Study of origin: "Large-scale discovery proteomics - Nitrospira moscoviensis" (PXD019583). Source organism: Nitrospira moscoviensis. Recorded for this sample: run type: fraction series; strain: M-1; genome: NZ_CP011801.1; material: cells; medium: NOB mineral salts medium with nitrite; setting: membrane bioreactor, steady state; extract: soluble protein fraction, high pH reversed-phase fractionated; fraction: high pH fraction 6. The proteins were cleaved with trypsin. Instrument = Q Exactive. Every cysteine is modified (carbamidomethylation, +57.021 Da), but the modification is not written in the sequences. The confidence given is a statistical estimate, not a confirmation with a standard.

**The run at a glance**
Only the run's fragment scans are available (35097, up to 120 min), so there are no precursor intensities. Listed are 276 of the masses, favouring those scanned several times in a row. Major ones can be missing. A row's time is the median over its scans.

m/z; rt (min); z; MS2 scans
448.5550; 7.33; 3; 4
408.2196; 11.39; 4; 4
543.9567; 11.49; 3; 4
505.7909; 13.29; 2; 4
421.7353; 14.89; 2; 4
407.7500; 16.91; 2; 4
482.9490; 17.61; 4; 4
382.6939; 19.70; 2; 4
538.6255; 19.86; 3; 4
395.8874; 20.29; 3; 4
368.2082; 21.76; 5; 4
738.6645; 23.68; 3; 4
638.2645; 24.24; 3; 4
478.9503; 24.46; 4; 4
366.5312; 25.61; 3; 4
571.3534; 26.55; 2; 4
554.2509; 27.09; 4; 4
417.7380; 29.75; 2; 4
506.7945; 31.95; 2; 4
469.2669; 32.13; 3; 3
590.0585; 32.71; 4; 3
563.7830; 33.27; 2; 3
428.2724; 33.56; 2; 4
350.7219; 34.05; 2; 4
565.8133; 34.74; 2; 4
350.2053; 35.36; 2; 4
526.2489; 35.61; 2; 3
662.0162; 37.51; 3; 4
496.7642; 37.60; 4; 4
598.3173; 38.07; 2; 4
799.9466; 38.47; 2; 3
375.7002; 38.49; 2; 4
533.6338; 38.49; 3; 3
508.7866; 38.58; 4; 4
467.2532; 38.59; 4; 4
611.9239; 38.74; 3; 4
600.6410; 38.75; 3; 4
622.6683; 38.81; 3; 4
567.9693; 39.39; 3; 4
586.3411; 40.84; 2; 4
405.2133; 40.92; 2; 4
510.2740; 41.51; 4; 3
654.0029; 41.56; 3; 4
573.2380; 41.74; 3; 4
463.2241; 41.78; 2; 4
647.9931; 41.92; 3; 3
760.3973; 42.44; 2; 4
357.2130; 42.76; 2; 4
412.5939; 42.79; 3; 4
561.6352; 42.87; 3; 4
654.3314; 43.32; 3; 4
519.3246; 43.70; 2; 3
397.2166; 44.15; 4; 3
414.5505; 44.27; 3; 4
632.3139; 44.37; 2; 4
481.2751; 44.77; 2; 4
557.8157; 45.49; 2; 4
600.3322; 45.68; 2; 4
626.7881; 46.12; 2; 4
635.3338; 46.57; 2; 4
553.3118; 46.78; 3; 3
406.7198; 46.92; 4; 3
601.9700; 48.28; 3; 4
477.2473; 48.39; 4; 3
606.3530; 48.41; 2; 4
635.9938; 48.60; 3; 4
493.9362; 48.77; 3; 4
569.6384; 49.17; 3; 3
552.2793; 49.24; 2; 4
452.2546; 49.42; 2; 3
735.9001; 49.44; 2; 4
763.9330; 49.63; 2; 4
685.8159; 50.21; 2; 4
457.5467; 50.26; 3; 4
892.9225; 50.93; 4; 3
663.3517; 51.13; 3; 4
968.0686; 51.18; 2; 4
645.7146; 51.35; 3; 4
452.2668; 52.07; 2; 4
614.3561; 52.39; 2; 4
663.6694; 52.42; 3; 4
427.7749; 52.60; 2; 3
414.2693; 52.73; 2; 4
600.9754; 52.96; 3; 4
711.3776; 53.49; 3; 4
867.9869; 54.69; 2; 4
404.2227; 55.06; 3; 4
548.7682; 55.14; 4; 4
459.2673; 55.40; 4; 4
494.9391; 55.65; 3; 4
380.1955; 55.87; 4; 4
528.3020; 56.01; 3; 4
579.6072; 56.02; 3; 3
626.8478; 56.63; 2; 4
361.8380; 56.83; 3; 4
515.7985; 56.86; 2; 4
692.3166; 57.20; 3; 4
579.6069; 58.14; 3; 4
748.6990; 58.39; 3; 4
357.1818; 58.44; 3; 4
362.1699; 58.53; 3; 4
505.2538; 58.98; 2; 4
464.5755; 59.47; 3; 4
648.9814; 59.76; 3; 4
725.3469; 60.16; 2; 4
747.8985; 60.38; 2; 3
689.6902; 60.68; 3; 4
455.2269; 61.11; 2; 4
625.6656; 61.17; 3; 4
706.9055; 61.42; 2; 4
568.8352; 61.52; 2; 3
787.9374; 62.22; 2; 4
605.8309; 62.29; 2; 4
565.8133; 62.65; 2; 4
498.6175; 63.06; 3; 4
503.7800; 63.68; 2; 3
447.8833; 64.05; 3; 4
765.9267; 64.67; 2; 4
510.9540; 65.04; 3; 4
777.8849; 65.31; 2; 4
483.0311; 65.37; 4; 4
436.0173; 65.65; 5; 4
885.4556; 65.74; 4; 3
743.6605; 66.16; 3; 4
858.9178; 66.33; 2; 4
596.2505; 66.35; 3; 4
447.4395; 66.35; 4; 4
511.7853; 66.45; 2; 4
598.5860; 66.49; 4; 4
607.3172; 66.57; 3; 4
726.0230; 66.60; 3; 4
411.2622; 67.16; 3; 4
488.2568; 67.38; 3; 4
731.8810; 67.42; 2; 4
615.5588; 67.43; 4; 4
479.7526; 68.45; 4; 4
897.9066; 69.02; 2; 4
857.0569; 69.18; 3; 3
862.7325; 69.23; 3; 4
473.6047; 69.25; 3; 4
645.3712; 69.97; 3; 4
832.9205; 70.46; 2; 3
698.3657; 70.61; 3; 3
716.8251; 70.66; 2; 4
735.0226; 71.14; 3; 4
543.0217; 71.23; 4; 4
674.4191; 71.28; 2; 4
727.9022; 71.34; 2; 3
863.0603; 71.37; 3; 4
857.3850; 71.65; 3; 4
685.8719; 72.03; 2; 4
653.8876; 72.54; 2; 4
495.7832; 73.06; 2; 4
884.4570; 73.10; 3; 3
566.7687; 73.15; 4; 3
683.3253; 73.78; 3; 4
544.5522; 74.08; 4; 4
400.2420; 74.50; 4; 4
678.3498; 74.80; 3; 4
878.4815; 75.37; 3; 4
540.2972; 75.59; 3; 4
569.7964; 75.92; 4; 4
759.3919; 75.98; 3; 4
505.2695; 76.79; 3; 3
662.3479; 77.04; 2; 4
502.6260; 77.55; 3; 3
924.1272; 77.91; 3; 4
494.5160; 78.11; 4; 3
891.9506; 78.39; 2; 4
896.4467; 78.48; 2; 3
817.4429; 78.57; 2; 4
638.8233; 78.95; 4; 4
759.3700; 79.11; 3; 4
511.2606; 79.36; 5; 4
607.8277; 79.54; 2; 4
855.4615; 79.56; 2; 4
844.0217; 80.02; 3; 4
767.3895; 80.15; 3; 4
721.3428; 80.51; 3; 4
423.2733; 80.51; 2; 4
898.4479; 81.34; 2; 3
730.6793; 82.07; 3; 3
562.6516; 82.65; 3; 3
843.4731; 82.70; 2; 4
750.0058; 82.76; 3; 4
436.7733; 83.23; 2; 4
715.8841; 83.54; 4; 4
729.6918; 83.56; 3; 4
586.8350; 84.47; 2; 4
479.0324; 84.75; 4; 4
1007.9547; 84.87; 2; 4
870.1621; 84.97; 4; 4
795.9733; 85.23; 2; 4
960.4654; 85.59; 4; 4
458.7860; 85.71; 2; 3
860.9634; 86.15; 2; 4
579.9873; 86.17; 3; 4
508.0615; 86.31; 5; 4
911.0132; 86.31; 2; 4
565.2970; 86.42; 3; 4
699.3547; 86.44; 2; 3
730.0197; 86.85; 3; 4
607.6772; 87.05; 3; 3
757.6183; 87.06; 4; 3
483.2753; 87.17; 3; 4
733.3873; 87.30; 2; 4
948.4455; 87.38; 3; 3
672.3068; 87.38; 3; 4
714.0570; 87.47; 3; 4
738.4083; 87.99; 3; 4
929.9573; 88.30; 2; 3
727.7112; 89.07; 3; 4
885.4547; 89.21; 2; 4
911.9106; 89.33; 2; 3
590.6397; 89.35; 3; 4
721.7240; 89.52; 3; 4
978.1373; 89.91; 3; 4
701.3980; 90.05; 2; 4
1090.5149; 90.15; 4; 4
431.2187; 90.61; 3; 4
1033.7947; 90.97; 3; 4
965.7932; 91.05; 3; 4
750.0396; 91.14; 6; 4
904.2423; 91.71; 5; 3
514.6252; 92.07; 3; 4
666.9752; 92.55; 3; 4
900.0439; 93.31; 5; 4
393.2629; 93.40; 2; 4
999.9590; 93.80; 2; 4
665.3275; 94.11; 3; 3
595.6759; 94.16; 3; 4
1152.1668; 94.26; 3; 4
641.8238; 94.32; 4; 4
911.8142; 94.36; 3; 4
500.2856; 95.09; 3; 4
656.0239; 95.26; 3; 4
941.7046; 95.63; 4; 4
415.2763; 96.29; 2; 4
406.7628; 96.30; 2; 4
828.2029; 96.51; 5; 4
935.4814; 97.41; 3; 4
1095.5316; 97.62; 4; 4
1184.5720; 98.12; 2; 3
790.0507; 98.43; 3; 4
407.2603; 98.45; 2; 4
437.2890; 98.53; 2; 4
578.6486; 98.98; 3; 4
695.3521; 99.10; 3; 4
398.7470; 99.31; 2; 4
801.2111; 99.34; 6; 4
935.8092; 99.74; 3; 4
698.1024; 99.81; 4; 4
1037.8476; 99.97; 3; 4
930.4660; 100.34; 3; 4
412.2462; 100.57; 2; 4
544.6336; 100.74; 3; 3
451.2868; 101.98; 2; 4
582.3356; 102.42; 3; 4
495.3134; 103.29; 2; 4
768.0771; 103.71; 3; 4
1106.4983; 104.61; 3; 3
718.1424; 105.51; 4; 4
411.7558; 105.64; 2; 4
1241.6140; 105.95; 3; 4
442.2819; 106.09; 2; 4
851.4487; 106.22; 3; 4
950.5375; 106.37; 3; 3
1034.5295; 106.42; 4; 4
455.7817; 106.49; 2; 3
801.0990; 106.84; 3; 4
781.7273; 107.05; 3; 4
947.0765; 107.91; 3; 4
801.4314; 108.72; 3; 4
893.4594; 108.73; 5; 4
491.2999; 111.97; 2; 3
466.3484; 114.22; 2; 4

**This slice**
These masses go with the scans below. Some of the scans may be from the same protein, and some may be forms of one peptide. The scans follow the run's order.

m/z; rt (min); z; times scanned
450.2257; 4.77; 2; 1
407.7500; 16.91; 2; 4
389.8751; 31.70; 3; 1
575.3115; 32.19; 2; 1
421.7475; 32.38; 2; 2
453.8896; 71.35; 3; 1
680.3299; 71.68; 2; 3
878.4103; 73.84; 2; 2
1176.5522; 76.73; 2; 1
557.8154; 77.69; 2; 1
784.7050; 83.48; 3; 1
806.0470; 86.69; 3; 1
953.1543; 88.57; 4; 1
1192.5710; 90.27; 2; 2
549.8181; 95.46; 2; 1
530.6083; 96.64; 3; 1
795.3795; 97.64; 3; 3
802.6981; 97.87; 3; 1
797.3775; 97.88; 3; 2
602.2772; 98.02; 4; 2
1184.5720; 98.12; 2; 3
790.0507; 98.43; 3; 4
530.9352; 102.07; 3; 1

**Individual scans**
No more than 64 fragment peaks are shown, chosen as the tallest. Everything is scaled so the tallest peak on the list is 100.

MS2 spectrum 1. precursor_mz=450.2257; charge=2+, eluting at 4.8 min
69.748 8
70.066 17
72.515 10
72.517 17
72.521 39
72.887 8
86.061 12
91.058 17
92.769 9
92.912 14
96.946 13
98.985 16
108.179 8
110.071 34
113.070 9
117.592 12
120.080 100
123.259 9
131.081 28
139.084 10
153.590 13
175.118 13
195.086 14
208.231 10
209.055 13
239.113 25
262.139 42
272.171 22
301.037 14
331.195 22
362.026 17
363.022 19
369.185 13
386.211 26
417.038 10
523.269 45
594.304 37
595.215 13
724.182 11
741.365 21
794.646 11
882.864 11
Candidate peptides:
1. GTFAHNPR (99%)
Protein: Putative Nitrite oxidoreductase, alpha subunit (NITMOv2_4538, A0A0K2GJY5)
Peak labels: immonium F 120.080 | y4 523.269 | y4(2+) 262.139 | y5 594.304 | immonium H 110.071 | a2 131.081 | y3 386.211 | y2 272.171 | y6 741.365 | immonium P 70.066 | y1 175.118 | y3-NH3 369.185

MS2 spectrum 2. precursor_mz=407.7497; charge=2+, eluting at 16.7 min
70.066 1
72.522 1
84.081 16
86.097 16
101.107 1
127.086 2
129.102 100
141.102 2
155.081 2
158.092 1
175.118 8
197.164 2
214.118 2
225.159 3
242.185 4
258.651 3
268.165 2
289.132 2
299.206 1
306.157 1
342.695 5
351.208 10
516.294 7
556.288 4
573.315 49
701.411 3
Candidate peptides:
1. LKGPLMR (99%)
Protein: Putative Nitrite oxidoreductase, alpha subunit (NITMOv2_4538, A0A0K2GJY5)
Peak labels: y5 573.315 | immonium L/I 86.097 | immonium K-NH3 84.081 | y6(2+) 351.208 | y1 175.118 | y4 516.294 | y6-NH3(2+) 342.695 | b2 242.185 | y5-NH3 556.288 | y6 701.411 | b2-NH3 225.159 | y4(2+) 258.651 | internal GPL 268.165 | internal GP 155.081 | y2-NH3 289.132 | internal GP-CO 127.086 | immonium P 70.066 | y2 306.157 | immonium K 101.107 | b3 299.206 | y1-NH3 158.092

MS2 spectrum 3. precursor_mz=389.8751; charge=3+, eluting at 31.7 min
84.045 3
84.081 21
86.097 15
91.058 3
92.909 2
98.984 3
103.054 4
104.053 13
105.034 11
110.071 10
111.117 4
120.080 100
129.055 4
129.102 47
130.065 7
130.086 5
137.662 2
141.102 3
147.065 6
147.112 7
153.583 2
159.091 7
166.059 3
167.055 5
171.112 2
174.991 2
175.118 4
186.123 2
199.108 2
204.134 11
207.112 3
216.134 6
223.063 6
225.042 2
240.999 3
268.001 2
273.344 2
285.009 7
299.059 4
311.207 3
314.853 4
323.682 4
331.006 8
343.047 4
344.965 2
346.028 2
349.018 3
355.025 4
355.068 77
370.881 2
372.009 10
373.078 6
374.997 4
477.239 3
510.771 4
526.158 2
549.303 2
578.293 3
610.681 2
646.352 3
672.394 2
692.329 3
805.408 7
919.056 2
Candidate peptides:
1. FSKLNTSWGK (99%)
Protein: Putative Nitrite oxidoreductase, alpha subunit (NITMOv2_4538, A0A0K2GJY5)
Peak labels: immonium F 120.080 | y1-H2O 129.102 | immonium K-NH3 84.081 | immonium L/I 86.097 | y2 204.134 | y7 805.408 | y1 147.112 | immonium W 159.091 | y1-NH3 130.086 | y9(2+) 510.771 | y5 578.293 | y6 692.329 | y4 477.239 | a2 207.112 | y2-H2O 186.123

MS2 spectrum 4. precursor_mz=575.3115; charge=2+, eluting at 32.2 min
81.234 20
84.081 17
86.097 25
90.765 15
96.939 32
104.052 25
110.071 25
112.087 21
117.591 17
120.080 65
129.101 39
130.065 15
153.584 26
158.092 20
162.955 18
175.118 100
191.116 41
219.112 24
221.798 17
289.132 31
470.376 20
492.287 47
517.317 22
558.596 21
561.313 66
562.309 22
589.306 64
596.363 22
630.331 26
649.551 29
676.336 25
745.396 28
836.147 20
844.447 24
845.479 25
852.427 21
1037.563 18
Candidate peptides:
1. AFVRN(+0.98)GVVMR (99%)
Protein: Putative Nitrite oxidoreductase, alpha subunit (NITMOv2_4538, A0A0K2GJY5)
Peak labels: y1 175.118 | y5 561.313 | immonium F 120.080 | b5 589.306 | a2 191.116 | y2-NH3 289.132 | b7 745.396 | y6 676.336 | immonium M 104.052 | b2 219.112 | immonium R-NH3 112.087 | y1-NH3 158.092

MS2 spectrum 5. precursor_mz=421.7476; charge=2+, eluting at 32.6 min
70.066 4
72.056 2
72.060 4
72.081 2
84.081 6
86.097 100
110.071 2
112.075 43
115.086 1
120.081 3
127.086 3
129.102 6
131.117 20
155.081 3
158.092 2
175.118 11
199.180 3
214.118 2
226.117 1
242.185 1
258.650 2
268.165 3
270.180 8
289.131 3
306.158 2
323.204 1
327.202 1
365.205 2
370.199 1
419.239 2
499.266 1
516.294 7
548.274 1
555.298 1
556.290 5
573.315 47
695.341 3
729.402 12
Against scan 2, the neutral mass is about 28.00 Da heavier. Shared peaks include that scan's y1, y2, y4, y4(2+) and y5. Moved by the same mass, divided by the ion's charge: that scan's b2 to 270.180, b3 to 327.202, y6 to 729.402, y6(2+) to 365.205.
Candidate peptides:
1. LK(+27.99)GPLMR (90%)
Protein: Putative Nitrite oxidoreductase, alpha subunit (NITMOv2_4538, A0A0K2GJY5)
Peak labels: immonium L/I 86.097 | y5 573.315 | y6 729.402 | y1 175.118 | b2 270.180 | y4 516.294 | y5-NH3 556.290 | immonium P 70.066 | y2-NH3 289.131 | internal GPL 268.165 | internal GP-CO 127.086 | internal GP 155.081 | internal K(+27.99)G 214.118 | y4(2+) 258.650 | y3 419.239 | y2 306.158 | y6(2+) 365.205 | y1-NH3 158.092 | b3 327.202 | a2 242.185 | y4-NH3 499.266

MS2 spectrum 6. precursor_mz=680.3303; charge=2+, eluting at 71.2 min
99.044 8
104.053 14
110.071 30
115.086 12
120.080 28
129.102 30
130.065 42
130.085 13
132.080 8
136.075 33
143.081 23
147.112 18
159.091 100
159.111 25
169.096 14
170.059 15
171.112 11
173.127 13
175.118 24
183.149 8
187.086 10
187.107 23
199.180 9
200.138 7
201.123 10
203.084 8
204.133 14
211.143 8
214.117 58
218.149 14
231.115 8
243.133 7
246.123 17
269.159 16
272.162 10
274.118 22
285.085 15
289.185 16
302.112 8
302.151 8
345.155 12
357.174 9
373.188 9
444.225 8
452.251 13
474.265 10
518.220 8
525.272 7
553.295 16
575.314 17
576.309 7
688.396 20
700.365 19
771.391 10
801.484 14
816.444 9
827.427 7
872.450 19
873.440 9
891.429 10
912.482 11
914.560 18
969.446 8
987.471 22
Candidate peptides:
1. VSWDTAFTYAAK (99%)
Protein: Putative Nitrite oxidoreductase, alpha subunit (NITMOv2_4538, A0A0K2GJY5)
Peak labels: immonium W 159.091 | immonium Y 136.075 | y1-H2O 129.102 | immonium F 120.080 | a2 159.111 | b2 187.107 | y9 987.471 | y8 872.450 | y6 700.365 | y1 147.112 | y3 289.185 | y5 553.295 | b2-H2O 169.096 | y2 218.149 | y1-NH3 130.085 | y4 452.251 | y7 771.391 | y2-NH3 201.123 | y3-NH3 272.162 | b3 373.188 | y2-H2O 200.138
Apparently also in the isolation window: AAAMVLIITGNVGK, charge 2, m/z 679.40; its peaks: b2 143.081 | y2 204.133 | b3 214.117 | b4 345.155 | b5 444.225 | y5 474.265 | y6 575.314 | y7 688.396 | y8 801.484 | y9 914.560

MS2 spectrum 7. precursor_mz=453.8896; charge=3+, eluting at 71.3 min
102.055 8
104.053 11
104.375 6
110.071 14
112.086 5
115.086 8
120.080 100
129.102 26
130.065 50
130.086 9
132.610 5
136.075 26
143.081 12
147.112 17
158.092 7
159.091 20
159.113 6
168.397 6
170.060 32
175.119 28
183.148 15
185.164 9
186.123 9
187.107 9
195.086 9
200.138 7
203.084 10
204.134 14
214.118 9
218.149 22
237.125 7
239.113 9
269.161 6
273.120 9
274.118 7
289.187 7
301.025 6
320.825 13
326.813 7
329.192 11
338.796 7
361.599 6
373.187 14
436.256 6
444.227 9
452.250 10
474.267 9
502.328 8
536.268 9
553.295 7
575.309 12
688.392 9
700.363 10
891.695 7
Same neutral mass as scan 6, in a different charge state and at about the same time. Shared peaks include that scan's b2, b3, y1, y2, y3, y4, y5 and y6.
Candidate peptides:
1. VSWDTAFTYAAK (99%)
Protein: Putative Nitrite oxidoreductase, alpha subunit (NITMOv2_4538, A0A0K2GJY5)
Peak labels: immonium F 120.080 | immonium Y 136.075 | y1-H2O 129.102 | y2 218.149 | immonium W 159.091 | y1 147.112 | b3 373.187 | y6 700.363 | y4 452.250 | y5-NH3 536.268 | y1-NH3 130.086 | b2 187.107 | y5 553.295 | y3 289.187 | y2-H2O 200.138 | a2 159.113
Apparently also in the isolation window: AAAMVLIITGNVGK, charge 3, m/z 453.27; its peaks: b2 143.081 | y2 204.134 | b3 214.118 | b5 444.227 | y5 474.267 | y6 575.309 | y7 688.392

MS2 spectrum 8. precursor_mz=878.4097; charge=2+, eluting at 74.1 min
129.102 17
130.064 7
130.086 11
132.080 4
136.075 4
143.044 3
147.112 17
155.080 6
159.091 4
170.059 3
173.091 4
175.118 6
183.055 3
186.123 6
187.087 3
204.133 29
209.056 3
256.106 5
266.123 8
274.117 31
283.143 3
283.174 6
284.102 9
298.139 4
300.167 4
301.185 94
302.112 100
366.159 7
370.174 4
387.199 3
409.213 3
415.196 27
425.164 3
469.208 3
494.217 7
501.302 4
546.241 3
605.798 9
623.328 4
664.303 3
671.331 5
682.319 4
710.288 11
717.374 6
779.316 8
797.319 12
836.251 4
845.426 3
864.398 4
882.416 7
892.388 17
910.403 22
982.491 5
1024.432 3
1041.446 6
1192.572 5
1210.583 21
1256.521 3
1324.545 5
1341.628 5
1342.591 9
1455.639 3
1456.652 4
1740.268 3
Candidate peptides:
1. (+27.99)-SWLMPMHQTDSLPGK (75%)
2. S(+27.99)WLMPMHQTDSLPGK (15%)
Localization is not certain.
Protein: a variant or close relative of Putative Nitrite oxidoreductase, alpha subunit (NITMOv2_4538, A0A0K2GJY5)
Peak labels under the best match: b2 302.112 | y3 301.185 | a2 274.117 | y2 204.133 | b3 415.196 | y11 1210.583 | y1-H2O 129.102 | y1 147.112 | y1-NH3 130.086 | internal PMHQTD 710.288 | b2-H2O 284.102 | y11(2+) 605.798 | internal HQ 266.123 | internal PMH 366.159 | internal PMHQ 494.217 | y2-H2O 186.123 | y3-H2O 283.174 | y7 717.374 | internal PG 155.080 | b11-H2O 1324.545 | y9 982.491 | y12 1341.628 | y11-H2O 1192.572 | y5 501.302 | immonium W 159.091 | b12 13C 1456.652 | internal WL 300.167 | b4 546.241 | a3 387.199 | b12 1455.639 | y8 845.426

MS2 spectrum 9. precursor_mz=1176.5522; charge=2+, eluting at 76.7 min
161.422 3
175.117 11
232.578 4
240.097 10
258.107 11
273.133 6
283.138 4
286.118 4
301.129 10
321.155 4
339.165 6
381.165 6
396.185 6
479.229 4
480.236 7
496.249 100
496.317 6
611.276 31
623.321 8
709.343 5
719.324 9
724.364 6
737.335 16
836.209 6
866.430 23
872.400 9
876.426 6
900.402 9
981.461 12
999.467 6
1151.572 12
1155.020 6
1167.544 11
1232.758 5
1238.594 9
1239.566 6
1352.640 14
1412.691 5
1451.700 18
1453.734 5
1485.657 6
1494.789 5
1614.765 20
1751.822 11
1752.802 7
Candidate peptides:
1. EQVGWHYTNSGIDAALNGTYR (90%)
Protein: a variant or close relative of Putative Nitrite oxidoreductase, alpha subunit (NITMOv2_4538, A0A0K2GJY5)
Peak labels: y4 496.249 | b6 737.335 | b2 258.107 | y1 175.117 | p-H2O(2+) 1167.544 | b2-H2O 240.097 | internal HY 301.129 | a7 872.400 | b6-H2O 719.324 | b7 900.402 | y16 1752.802 | internal VGWH 480.236 | internal GWH 381.165 | b4-H2O 396.185 | internal HY-CO 273.133 | b19-NH3(2+) 999.467 | b3-H2O 339.165 | a6 709.343 | y2-NH3 321.155 | y4-NH3 479.229

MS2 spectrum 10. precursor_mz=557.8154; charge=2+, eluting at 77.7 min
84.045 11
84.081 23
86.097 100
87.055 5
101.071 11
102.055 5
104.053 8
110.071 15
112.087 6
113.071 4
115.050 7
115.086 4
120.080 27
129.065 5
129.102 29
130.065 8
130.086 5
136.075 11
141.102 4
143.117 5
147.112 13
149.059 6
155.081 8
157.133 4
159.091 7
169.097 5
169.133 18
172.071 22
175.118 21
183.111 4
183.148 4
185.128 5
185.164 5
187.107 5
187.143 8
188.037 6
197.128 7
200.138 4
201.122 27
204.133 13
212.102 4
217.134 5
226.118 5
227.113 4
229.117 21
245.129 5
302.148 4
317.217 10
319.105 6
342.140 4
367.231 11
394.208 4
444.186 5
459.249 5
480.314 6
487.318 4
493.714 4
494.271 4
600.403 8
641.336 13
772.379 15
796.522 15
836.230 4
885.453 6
Candidate peptides:
1. (+43.01)-AGM(+15.99)PVLGILGK (85%)
Protein: Putative Nitrite oxidoreductase, alpha subunit (NITMOv2_4538, A0A0K2GJY5)
Peak labels: immonium L/I 86.097 | y1-H2O 129.102 | immonium K-NH3 84.081 | b2 172.071 | y8 796.522 | y2 204.133 | y1 147.112 | internal PVLG 367.231 | y3 317.217 | immonium M 104.053 | y6 600.403 | b1 115.050 | internal PVLGI 480.314 | b3 319.105 | a1 87.055 | y2-NH3 187.107 | y1-NH3 130.086 | y5 487.318

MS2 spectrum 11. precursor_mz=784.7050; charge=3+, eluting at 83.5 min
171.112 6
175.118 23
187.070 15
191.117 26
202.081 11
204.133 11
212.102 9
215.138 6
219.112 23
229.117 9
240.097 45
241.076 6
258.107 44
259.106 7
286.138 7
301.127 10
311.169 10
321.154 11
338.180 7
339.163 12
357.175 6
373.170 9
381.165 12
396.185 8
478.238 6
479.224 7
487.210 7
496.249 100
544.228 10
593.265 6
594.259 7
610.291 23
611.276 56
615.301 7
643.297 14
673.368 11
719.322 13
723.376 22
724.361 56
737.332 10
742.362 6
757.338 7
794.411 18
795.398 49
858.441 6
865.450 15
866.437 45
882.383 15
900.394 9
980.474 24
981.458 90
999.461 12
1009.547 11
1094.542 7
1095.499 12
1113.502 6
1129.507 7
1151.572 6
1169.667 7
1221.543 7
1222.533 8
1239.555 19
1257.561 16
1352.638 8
The same neutral mass as scan 9, at another charge, but 7 min later. Recurring here: scan 9's b2, b6, b7, y1 and y4.
Candidate peptides:
1. EQVGWHYTNSGIDAALNGTYR (99%)
Protein: a variant or close relative of Putative Nitrite oxidoreductase, alpha subunit (NITMOv2_4538, A0A0K2GJY5)
Peak labels: y4 496.249 | b2-H2O 240.097 | b2 258.107 | y9 980.474 | y1 175.118 | y5 610.291 | y6 723.376 | y7 794.411 | b7-H2O 882.383 | y8 865.450 | b6-H2O 719.322 | internal GWH 381.165 | b3-H2O 339.163 | y2-NH3 321.154 | b6 737.332 | internal GWHY 544.228 | internal SGID 373.170 | b7 900.394 | b4-H2O 396.185 | y2 338.180 | internal WHY 487.210 | internal GID 286.138 | y4-NH3 479.224 | y5-NH3 593.265 | b3 357.175 | y4-H2O 478.238

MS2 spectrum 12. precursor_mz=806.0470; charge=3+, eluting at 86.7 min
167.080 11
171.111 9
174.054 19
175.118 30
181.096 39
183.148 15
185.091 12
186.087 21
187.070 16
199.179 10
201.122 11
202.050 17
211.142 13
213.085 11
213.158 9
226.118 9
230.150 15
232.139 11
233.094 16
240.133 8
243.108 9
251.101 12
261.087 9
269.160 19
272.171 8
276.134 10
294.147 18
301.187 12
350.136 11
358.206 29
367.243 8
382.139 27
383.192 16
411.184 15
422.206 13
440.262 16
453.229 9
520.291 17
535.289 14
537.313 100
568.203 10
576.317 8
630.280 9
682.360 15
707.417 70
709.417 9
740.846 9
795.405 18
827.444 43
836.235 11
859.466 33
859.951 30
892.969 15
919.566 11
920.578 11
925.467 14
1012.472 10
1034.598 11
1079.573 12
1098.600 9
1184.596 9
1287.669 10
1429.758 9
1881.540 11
Candidate peptides:
1. ADYWM(+15.99)PLRPESDGSLFLGAM(+15.99)K (90%)
Protein: a variant or close relative of Putative Nitrite oxidoreductase, alpha subunit (NITMOv2_4538, A0A0K2GJY5)
Peak labels: y4-CH4SO 358.206 | y2 294.147 | b2 187.070 | y6 682.360 | y2-CH4SO 230.150 | y5 535.289 | y4 422.206 | y3-CH4SO 301.187 | b3 350.136

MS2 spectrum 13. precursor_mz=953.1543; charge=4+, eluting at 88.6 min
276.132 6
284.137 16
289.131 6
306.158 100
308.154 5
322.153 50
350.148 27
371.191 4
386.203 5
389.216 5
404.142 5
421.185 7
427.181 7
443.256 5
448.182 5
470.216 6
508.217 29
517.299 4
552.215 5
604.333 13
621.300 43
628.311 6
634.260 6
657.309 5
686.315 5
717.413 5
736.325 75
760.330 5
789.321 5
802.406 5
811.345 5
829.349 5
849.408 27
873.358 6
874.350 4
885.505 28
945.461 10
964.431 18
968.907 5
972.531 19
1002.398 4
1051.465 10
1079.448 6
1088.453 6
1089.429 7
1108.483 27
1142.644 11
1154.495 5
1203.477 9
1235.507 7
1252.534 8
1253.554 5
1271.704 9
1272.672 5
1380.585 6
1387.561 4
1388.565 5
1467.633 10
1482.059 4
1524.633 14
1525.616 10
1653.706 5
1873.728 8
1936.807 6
Candidate peptides:
1. YWSNYTWHGDQNPAHPWW(+31.99)SGAQGSDIDLSDMR (10%)
2. YWSNYTWHGDQNPAHPW(+31.99)WSGAQGSDIDLSDMR (10%)
3. YWSNYTW(+31.99)HGDQNPAHPWWSGAQGSDIDLSDMR (10%)
Localization is not certain.
Protein: Putative Nitrite oxidoreductase, alpha subunit (NITMOv2_4538, A0A0K2GJY5), if the peptide is right
Peak labels under the best match: y2 306.158 | y6 736.325 | a2 322.153 | y5 621.300 | y4 508.217 | y10 1108.483 | y7 849.408 | b2 350.148 | y8 964.431 | internal PW 284.137 | y9 1051.465 | y3 421.185 | b16-H2O 1936.807 | y2-NH3 289.131 | b16-H2O(2+) 968.907

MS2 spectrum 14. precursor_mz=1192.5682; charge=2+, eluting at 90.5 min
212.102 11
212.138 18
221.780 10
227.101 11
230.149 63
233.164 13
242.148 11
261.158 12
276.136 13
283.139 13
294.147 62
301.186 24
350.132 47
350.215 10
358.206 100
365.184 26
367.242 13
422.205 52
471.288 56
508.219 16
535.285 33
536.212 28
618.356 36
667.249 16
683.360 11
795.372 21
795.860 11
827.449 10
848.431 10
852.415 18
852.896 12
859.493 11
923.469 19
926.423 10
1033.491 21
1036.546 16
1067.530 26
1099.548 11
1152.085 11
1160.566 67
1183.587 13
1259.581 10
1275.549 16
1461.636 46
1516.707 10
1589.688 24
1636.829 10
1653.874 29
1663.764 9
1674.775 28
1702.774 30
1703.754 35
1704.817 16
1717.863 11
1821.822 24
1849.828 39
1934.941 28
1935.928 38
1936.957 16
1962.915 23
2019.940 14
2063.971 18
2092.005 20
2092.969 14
Candidate peptides:
1. ADYWMPLRPESDGALFLGAM(+15.99)K (99%)
Protein: Putative Nitrite oxidoreductase, alpha subunit (NITMOv2_4538, A0A0K2GJY5)
Peak labels: y4-CH4SO 358.206 | p-CH4SO(2+) 1160.566 | y2-CH4SO 230.149 | y2 294.147 | y5-CH4SO 471.288 | y4 422.205 | b3 350.132 | b12 1461.636 | b16 1849.828 | a17 13C 1935.928 | y6-CH4SO 618.356 | y5 535.285 | b15 1702.774 | y16-CH4SO 1653.874 | a17 1934.941 | b4 536.212 | a15 1674.775 | y3 365.184 | y19-CH4SO(2+) 1067.530 | y3-CH4SO 301.186 | b14 1589.688 | b17 1962.915 | b8 1033.491 | b5 667.249 | a4 508.219 | b18 2019.940 | y2-H2O 276.136 | internal PLR 367.242 | y19(2+) 1099.548 | y9-CH4SO 859.493 | y16 1717.863 | internal GAL 242.148 | b10 1259.581

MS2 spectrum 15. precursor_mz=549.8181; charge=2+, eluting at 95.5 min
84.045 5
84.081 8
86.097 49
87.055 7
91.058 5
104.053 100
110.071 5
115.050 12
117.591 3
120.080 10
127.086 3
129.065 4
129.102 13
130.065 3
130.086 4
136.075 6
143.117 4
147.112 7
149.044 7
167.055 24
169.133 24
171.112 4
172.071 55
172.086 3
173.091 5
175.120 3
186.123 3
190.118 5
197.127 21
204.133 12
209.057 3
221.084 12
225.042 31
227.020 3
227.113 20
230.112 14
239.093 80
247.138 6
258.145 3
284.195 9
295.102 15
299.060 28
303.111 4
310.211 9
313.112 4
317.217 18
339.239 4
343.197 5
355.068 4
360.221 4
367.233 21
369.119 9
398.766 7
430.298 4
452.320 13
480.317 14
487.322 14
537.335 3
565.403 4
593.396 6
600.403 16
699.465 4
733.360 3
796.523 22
Against scan 10, the neutral mass is about 15.99 Da lighter. Shared peaks include that scan's b1, b2, y1, y2, y3, y5, y6 and y8. Shifted by that mass: scan 10's b3 to 303.111.
Candidate peptides:
1. (+43.01)-AGMPVLGILGK (75%)
Protein: Putative Nitrite oxidoreductase, alpha subunit (NITMOv2_4538, A0A0K2GJY5), if the peptide is right
Peak labels: immonium M 104.053 | b2 172.071 | immonium L/I 86.097 | internal PV-CO 169.133 | y8 796.523 | internal PVLG 367.233 | internal PV 197.127 | y3 317.217 | y6 600.403 | internal PVLGI 480.317 | y5 487.322 | y1-H2O 129.102 | y2 204.133 | b1 115.050 | internal PVL 310.211 | internal LGI 284.195 | immonium K-NH3 84.081 | a1 87.055 | y8(2+) 398.766 | y1 147.112 | internal PVLGIL 593.396 | internal LG-CO 143.117 | internal LG 171.112 | y4 430.298 | y7 699.465 | y1-NH3 130.086 | b3 303.111 | y2-H2O 186.123

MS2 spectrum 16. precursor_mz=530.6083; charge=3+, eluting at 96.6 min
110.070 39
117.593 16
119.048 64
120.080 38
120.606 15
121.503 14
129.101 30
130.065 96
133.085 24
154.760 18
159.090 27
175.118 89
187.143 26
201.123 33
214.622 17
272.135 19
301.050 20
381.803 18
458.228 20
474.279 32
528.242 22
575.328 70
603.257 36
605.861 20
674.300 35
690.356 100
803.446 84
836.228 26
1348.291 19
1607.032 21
Candidate peptides:
1. M(+15.99)NGGINALLDTWIR (99%)
Protein: Putative Nitrite oxidoreductase, alpha subunit (NITMOv2_4538, A0A0K2GJY5)
Peak labels: y5 690.356 | y1 175.118 | y6 803.446 | y4 575.328 | b6 603.257 | b7 674.300 | y3 474.279 | immonium W 159.090

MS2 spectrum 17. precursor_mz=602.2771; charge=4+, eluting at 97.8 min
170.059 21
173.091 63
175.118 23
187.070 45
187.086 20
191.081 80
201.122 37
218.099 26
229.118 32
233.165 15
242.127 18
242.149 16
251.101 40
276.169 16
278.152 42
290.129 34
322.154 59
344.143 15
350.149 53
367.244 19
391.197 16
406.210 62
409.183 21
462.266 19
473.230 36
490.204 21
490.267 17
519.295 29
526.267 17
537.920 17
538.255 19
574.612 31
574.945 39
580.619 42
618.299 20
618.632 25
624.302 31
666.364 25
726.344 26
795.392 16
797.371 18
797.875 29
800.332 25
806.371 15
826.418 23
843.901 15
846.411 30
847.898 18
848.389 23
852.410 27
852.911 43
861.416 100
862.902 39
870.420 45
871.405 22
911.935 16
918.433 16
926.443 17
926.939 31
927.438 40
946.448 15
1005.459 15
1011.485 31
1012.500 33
Candidate peptides:
1. ADYWMPLRPESDGALFLGAMK and a calcium ion in place of two protons (+37.947 Da), position not fixed by the fragments (40%)
Protein: Putative Nitrite oxidoreductase, alpha subunit (NITMOv2_4538, A0A0K2GJY5), if the peptide is right
Peak labels: y16-H2O(2+) 861.416 | y4 406.210 | b2 187.070 | y16(2+) 870.420 | y2 278.152 | y16(3+) 580.619 | y17-NH3(2+) 927.438 | y17(3+) 624.302 | y17-H2O(2+) 926.939 | y5 519.295 | y6 666.364 | internal PLR 367.244 | internal GAL 242.149

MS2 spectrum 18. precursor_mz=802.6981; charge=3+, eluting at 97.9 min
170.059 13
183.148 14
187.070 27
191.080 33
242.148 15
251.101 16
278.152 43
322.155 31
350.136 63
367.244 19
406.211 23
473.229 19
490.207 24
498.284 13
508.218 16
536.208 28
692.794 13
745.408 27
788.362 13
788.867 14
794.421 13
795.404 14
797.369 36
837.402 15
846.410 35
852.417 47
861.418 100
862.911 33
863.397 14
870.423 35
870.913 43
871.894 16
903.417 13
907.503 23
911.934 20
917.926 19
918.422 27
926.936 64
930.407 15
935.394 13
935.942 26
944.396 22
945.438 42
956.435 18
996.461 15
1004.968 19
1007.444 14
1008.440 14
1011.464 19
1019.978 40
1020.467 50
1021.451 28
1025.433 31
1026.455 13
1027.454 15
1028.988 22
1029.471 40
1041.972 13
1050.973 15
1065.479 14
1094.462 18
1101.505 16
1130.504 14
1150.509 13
Candidate peptides:
1. ADYWMPLRPESDGALFLGAMK + a calcium ion in place of two protons (+37.947 Da) (site open) (90%)
Protein: Putative Nitrite oxidoreductase, alpha subunit (NITMOv2_4538, A0A0K2GJY5)
Peak labels: y16-H2O(2+) 861.418 | y17-H2O(2+) 926.936 | b3 350.136 | b18-H2O(2+) 1020.467 | y2 278.152 | b18(2+) 1029.471 | y18-H2O(2+) 1019.978 | y16(2+) 870.423 | b4 536.208 | b2 187.070 | y17(2+) 935.942 | y9 907.503 | y4 406.211 | b16(2+) 944.396 | y18(2+) 1028.988 | internal PLR 367.244 | a4 508.218 | y19-H2O(2+) 1101.505 | internal GAL 242.148 | b20(2+) 1130.504 | b16-H2O(2+) 935.394 | internal MPLR 498.284 | b11(2+) 692.794

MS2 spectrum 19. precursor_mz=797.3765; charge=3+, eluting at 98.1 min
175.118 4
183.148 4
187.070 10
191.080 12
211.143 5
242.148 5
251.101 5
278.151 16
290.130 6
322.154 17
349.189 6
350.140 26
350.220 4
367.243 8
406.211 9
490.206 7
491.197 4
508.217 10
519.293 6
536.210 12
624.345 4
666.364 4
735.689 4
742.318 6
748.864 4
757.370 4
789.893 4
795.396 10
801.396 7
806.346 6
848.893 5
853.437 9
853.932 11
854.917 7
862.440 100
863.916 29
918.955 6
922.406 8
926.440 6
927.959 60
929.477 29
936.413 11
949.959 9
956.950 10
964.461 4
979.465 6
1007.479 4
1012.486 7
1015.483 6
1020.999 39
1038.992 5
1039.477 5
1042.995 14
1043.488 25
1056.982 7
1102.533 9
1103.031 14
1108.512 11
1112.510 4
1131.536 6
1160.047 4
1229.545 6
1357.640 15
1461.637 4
Compared with scan 14, this peptide measures about 5.99 Da heavier. The peaks in common include scan 14's b3 and b4. Shifted by that mass, divided by the ion's charge: scan 14's y19(2+) to 1102.533.
Candidate peptides:
1. ADYWMPLRPESDGALFLGAMK and a sodium ion in place of a proton (+21.982 Da), position not fixed by the fragments (90%)
Protein: Putative Nitrite oxidoreductase, alpha subunit (NITMOv2_4538, A0A0K2GJY5)
Peak labels: y16(2+) 862.440 | y17(2+) 927.959 | y18(2+) 1020.999 | b3 350.140 | y2 278.151 | y13 1357.640 | y19(2+) 13C 1103.031 | b4 536.210 | y16-NH3(2+) 853.932 | b16(2+) 936.413 | a4 508.217 | b2 187.070 | y4 406.211 | y19(2+) 1102.533 | y16-H2O(2+) 853.437 | internal PLR 367.243 | b19(2+) 1056.982 | y18-NH3(2+) 1012.486 | b12(2+) 742.318 | y11 1131.536 | y17-H2O(2+) 918.955 | b14(2+) 806.346 | b8-H2O 1015.483 | y3 349.189 | y5 519.293 | internal GAL 242.148 | internal PL 211.143 | b9-H2O 1112.510 | internal PL-CO 183.148 | y14(2+) 757.370 | y14-NH3(2+) 748.864 | y6 666.364 | y20(2+) 1160.047

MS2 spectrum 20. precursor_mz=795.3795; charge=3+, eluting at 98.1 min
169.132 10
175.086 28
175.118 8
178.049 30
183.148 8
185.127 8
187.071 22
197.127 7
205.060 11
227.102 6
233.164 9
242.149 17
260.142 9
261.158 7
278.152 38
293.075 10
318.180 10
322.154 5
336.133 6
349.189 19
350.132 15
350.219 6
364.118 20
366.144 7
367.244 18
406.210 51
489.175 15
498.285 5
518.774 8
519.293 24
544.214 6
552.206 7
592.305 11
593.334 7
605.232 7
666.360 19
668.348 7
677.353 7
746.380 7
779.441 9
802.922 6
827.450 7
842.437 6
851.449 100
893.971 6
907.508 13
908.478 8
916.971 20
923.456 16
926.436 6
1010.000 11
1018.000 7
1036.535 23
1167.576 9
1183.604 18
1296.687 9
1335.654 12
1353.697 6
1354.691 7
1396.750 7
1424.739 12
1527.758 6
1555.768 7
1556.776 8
Relative to scan 19, the neutral mass is about 5.99 Da lighter. The peaks in common include scan 19's b2, b3, y2, y3, y4, y5 and y6. Moved by the same mass, divided by the ion's charge: scan 19's y18(2+) to 1018.000.
Candidate peptides:
1. ADYW(+15.99)MPLRPESDGALFLGAMK (50%)
2. ADYWM(+15.99)PLRPESDGALFLGAMK (50%)
Localization is not certain.
Protein: Putative Nitrite oxidoreductase, alpha subunit (NITMOv2_4538, A0A0K2GJY5)
Peak labels under the best match: y16(2+) 851.449 | y4 406.210 | y2 278.152 | y5 519.293 | b2 187.071 | y17(2+) 916.971 | y3 349.189 | y6 666.360 | internal PLR 367.244 | internal GAL 242.149 | b3 350.132 | y9 907.508 | y13 1335.654 | internal FLG 318.180 | internal LF-CO 233.164 | y7 779.441 | y2-H2O 260.142 | internal AL 185.127 | y14(2+) 746.380 | internal YW(+15.99) 366.144 | internal LF 261.158 | internal PLRPE 593.334 | y18(2+) 1018.000 | b4 552.206 | y15(2+) 802.922 | y16-H2O(2+) 842.437 | internal PE 227.102 | internal MPLR 498.285

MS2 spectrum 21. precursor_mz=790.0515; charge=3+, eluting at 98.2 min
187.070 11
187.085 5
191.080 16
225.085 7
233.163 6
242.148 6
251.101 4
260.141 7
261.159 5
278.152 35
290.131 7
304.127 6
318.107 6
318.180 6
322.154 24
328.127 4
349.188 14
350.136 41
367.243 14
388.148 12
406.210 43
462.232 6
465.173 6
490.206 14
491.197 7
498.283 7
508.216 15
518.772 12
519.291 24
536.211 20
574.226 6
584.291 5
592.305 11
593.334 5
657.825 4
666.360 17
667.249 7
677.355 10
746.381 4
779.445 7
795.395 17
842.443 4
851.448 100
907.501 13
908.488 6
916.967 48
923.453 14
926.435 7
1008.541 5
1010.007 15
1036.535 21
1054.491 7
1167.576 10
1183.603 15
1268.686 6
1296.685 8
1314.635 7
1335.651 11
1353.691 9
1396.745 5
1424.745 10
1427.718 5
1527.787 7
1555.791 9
Relative to scan 14, the neutral mass is about 15.99 Da lighter. Recurring here: that scan's b3, b4 and b5. Shifted by that mass: scan 14's y2 to 278.152, y3 to 349.188, y4 to 406.210, y5 to 519.291.
Candidate peptides:
1. ADYWMPLRPESDGALFLGAMK (99%)
Protein: Putative Nitrite oxidoreductase, alpha subunit (NITMOv2_4538, A0A0K2GJY5)
Peak labels: y16(2+) 851.448 | y17(2+) 916.967 | y4 406.210 | b3 350.136 | y2 278.152 | y5 519.291 | b4 536.211 | y6 666.360 | a4 508.216 | y18(2+) 1010.007 | y3 349.188 | internal PLR 367.243 | y9 907.501 | b2 187.070 | y13 1335.651 | b5 667.249 | y2-H2O 260.141 | y7 779.445 | internal MPLR 498.283 | internal LF-CO 233.163 | internal DYW 465.173 | internal FLG 318.180 | internal GAL 242.148 | internal LF 261.159 | internal PLRPE 593.334 | y16-H2O(2+) 842.443 | y14(2+) 746.381

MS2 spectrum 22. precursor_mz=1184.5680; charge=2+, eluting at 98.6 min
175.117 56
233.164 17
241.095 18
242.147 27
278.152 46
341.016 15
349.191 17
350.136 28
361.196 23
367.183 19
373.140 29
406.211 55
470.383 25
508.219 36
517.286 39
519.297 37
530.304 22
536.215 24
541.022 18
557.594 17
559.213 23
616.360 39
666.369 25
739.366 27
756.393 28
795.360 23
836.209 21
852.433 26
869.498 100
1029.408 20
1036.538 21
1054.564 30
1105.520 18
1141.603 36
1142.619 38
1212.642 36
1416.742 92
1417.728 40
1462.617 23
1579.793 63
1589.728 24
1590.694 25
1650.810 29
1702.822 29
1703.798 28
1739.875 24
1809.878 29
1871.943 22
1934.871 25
The same neutral mass as scan 21, at another charge and at about the same time. Recurring here: scan 21's b3, b4, y2, y3, y4, y5 and y6.
Candidate peptides:
1. ADYWMPLRPESDGALFLGAMK (90%)
Protein: Putative Nitrite oxidoreductase, alpha subunit (NITMOv2_4538, A0A0K2GJY5)
Peak labels: y4 406.211 | y2 278.152 | y5 519.297 | a4 508.219 | b15 1702.822 | b3 350.136 | y6 666.369 | b14 1589.728 | b4 536.215 | b14(2+) 795.360 | y3 349.191
Apparently also in the isolation window: AGEDWASAYGFASGQPGVVGVWR, charge 2, m/z 1184.06; its peaks: y1 175.117 | y4 517.286 | b5 559.213 | y5 616.360 | y8 869.498 | y14 1416.742

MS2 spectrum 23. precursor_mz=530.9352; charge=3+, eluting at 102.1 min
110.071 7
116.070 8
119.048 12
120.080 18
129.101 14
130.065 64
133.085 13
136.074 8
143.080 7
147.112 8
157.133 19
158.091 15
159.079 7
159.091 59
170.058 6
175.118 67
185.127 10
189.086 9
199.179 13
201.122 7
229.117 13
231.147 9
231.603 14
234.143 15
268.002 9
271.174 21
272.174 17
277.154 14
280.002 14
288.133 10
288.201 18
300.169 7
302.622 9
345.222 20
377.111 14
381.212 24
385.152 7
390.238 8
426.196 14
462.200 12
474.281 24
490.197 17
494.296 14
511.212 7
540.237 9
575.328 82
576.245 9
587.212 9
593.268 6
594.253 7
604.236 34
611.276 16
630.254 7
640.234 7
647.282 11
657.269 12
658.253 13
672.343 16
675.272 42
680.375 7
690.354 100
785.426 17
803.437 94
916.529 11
Compared with scan 16, the neutral mass is about 0.98 Da heavier. Recurring here: scan 16's y1, y3, y4, y5 and y6. Shifted by that mass: that scan's b6 to 604.236, b7 to 675.272.
Candidate peptides:
1. M(+15.99)N(+0.98)GGINALLDTWIR (95%)
Protein: Putative Nitrite oxidoreductase, alpha subunit (NITMOv2_4538, A0A0K2GJY5)
Peak labels: y5 690.354 | y6 803.437 | y4 575.328 | y1 175.118 | immonium W 159.091 | b7 675.272 | b6 604.236 | y3 474.281 | y2-NH3 271.174 | internal AL-CO 157.133 | y2 288.201 | y6-H2O 785.426 | internal WI-CO 272.174 | b5 490.197 | b7-CH4SO 611.276 | y5-H2O 672.343 | y1-NH3 158.091 | b5-CH4SO 426.196 | b4 377.111 | b7-NH3 658.253 | internal LD 229.117 | b7-H2O 657.269 | a5 462.200 | y7 916.529 | a7 647.282 | internal AL 185.127 | internal TW 288.133 | a6 576.245 | b6-NH3 587.212 | b6-CH4SO 540.237 | internal LD-CO 201.122 | internal WI 300.169

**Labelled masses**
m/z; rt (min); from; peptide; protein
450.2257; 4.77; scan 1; GTFAHNPR; Putative Nitrite oxidoreductase, alpha subunit (A0A0K2GJY5)
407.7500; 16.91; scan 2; LKGPLMR; Putative Nitrite oxidoreductase, alpha subunit (A0A0K2GJY5)
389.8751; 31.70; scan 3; FSKLNTSWGK; Putative Nitrite oxidoreductase, alpha subunit (A0A0K2GJY5)
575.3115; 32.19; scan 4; AFVRN(+0.98)GVVMR; Putative Nitrite oxidoreductase, alpha subunit (A0A0K2GJY5)
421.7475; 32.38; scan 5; LK(+27.99)GPLMR; Putative Nitrite oxidoreductase, alpha subunit (A0A0K2GJY5)
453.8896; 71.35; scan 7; VSWDTAFTYAAK; Putative Nitrite oxidoreductase, alpha subunit (A0A0K2GJY5)
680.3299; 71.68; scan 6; VSWDTAFTYAAK; Putative Nitrite oxidoreductase, alpha subunit (A0A0K2GJY5)
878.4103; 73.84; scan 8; (+27.99)-SWLMPMHQTDSLPGK (site uncertain); a variant or close relative of Putative Nitrite oxidoreductase, alpha subunit (A0A0K2GJY5)
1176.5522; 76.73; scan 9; EQVGWHYTNSGIDAALNGTYR; a variant or close relative of Putative Nitrite oxidoreductase, alpha subunit (A0A0K2GJY5)
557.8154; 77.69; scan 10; (+43.01)-AGM(+15.99)PVLGILGK; Putative Nitrite oxidoreductase, alpha subunit (A0A0K2GJY5)
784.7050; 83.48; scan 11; EQVGWHYTNSGIDAALNGTYR; a variant or close relative of Putative Nitrite oxidoreductase, alpha subunit (A0A0K2GJY5)
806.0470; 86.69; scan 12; ADYWM(+15.99)PLRPESDGSLFLGAM(+15.99)K; a variant or close relative of Putative Nitrite oxidoreductase, alpha subunit (A0A0K2GJY5)
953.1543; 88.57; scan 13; YWSNYTWHGDQNPAHPWW(+31.99)SGAQGSDIDLSDMR (only a guess); Putative Nitrite oxidoreductase, alpha subunit (A0A0K2GJY5), if the peptide is right
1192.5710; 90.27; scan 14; ADYWMPLRPESDGALFLGAM(+15.99)K; Putative Nitrite oxidoreductase, alpha subunit (A0A0K2GJY5)
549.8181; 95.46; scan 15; (+43.01)-AGMPVLGILGK (uncertain); Putative Nitrite oxidoreductase, alpha subunit (A0A0K2GJY5), if the peptide is right
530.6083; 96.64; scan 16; M(+15.99)NGGINALLDTWIR; Putative Nitrite oxidoreductase, alpha subunit (A0A0K2GJY5)
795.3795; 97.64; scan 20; ADYW(+15.99)MPLRPESDGALFLGAMK (site uncertain); Putative Nitrite oxidoreductase, alpha subunit (A0A0K2GJY5)
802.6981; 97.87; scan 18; ADYWMPLRPESDGALFLGAMK plus a calcium ion in place of two protons (+37.947 Da), site not determined; Putative Nitrite oxidoreductase, alpha subunit (A0A0K2GJY5)
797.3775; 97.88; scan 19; ADYWMPLRPESDGALFLGAMK + a sodium ion in place of a proton (+21.982 Da) (site open); Putative Nitrite oxidoreductase, alpha subunit (A0A0K2GJY5)
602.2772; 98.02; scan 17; ADYWMPLRPESDGALFLGAMK and a calcium ion in place of two protons (+37.947 Da), position not fixed by the fragments (only a guess); Putative Nitrite oxidoreductase, alpha subunit (A0A0K2GJY5), if the peptide is right
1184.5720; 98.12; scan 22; ADYWMPLRPESDGALFLGAMK; Putative Nitrite oxidoreductase, alpha subunit (A0A0K2GJY5)
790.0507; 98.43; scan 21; ADYWMPLRPESDGALFLGAMK; Putative Nitrite oxidoreductase, alpha subunit (A0A0K2GJY5)
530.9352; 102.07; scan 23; M(+15.99)N(+0.98)GGINALLDTWIR; Putative Nitrite oxidoreductase, alpha subunit (A0A0K2GJY5)

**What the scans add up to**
- Scans 1, 2, 3, 4, 5, 6, 7, 8, 9, 10, 11, 12, 14, 16, 18, 19, 20, 21, 22 and 23: 11 peptides of Putative Nitrite oxidoreductase, alpha subunit (NITMOv2_4538, A0A0K2GJY5) or of its close relatives. Scans 13, 15 and 17 may belong here too.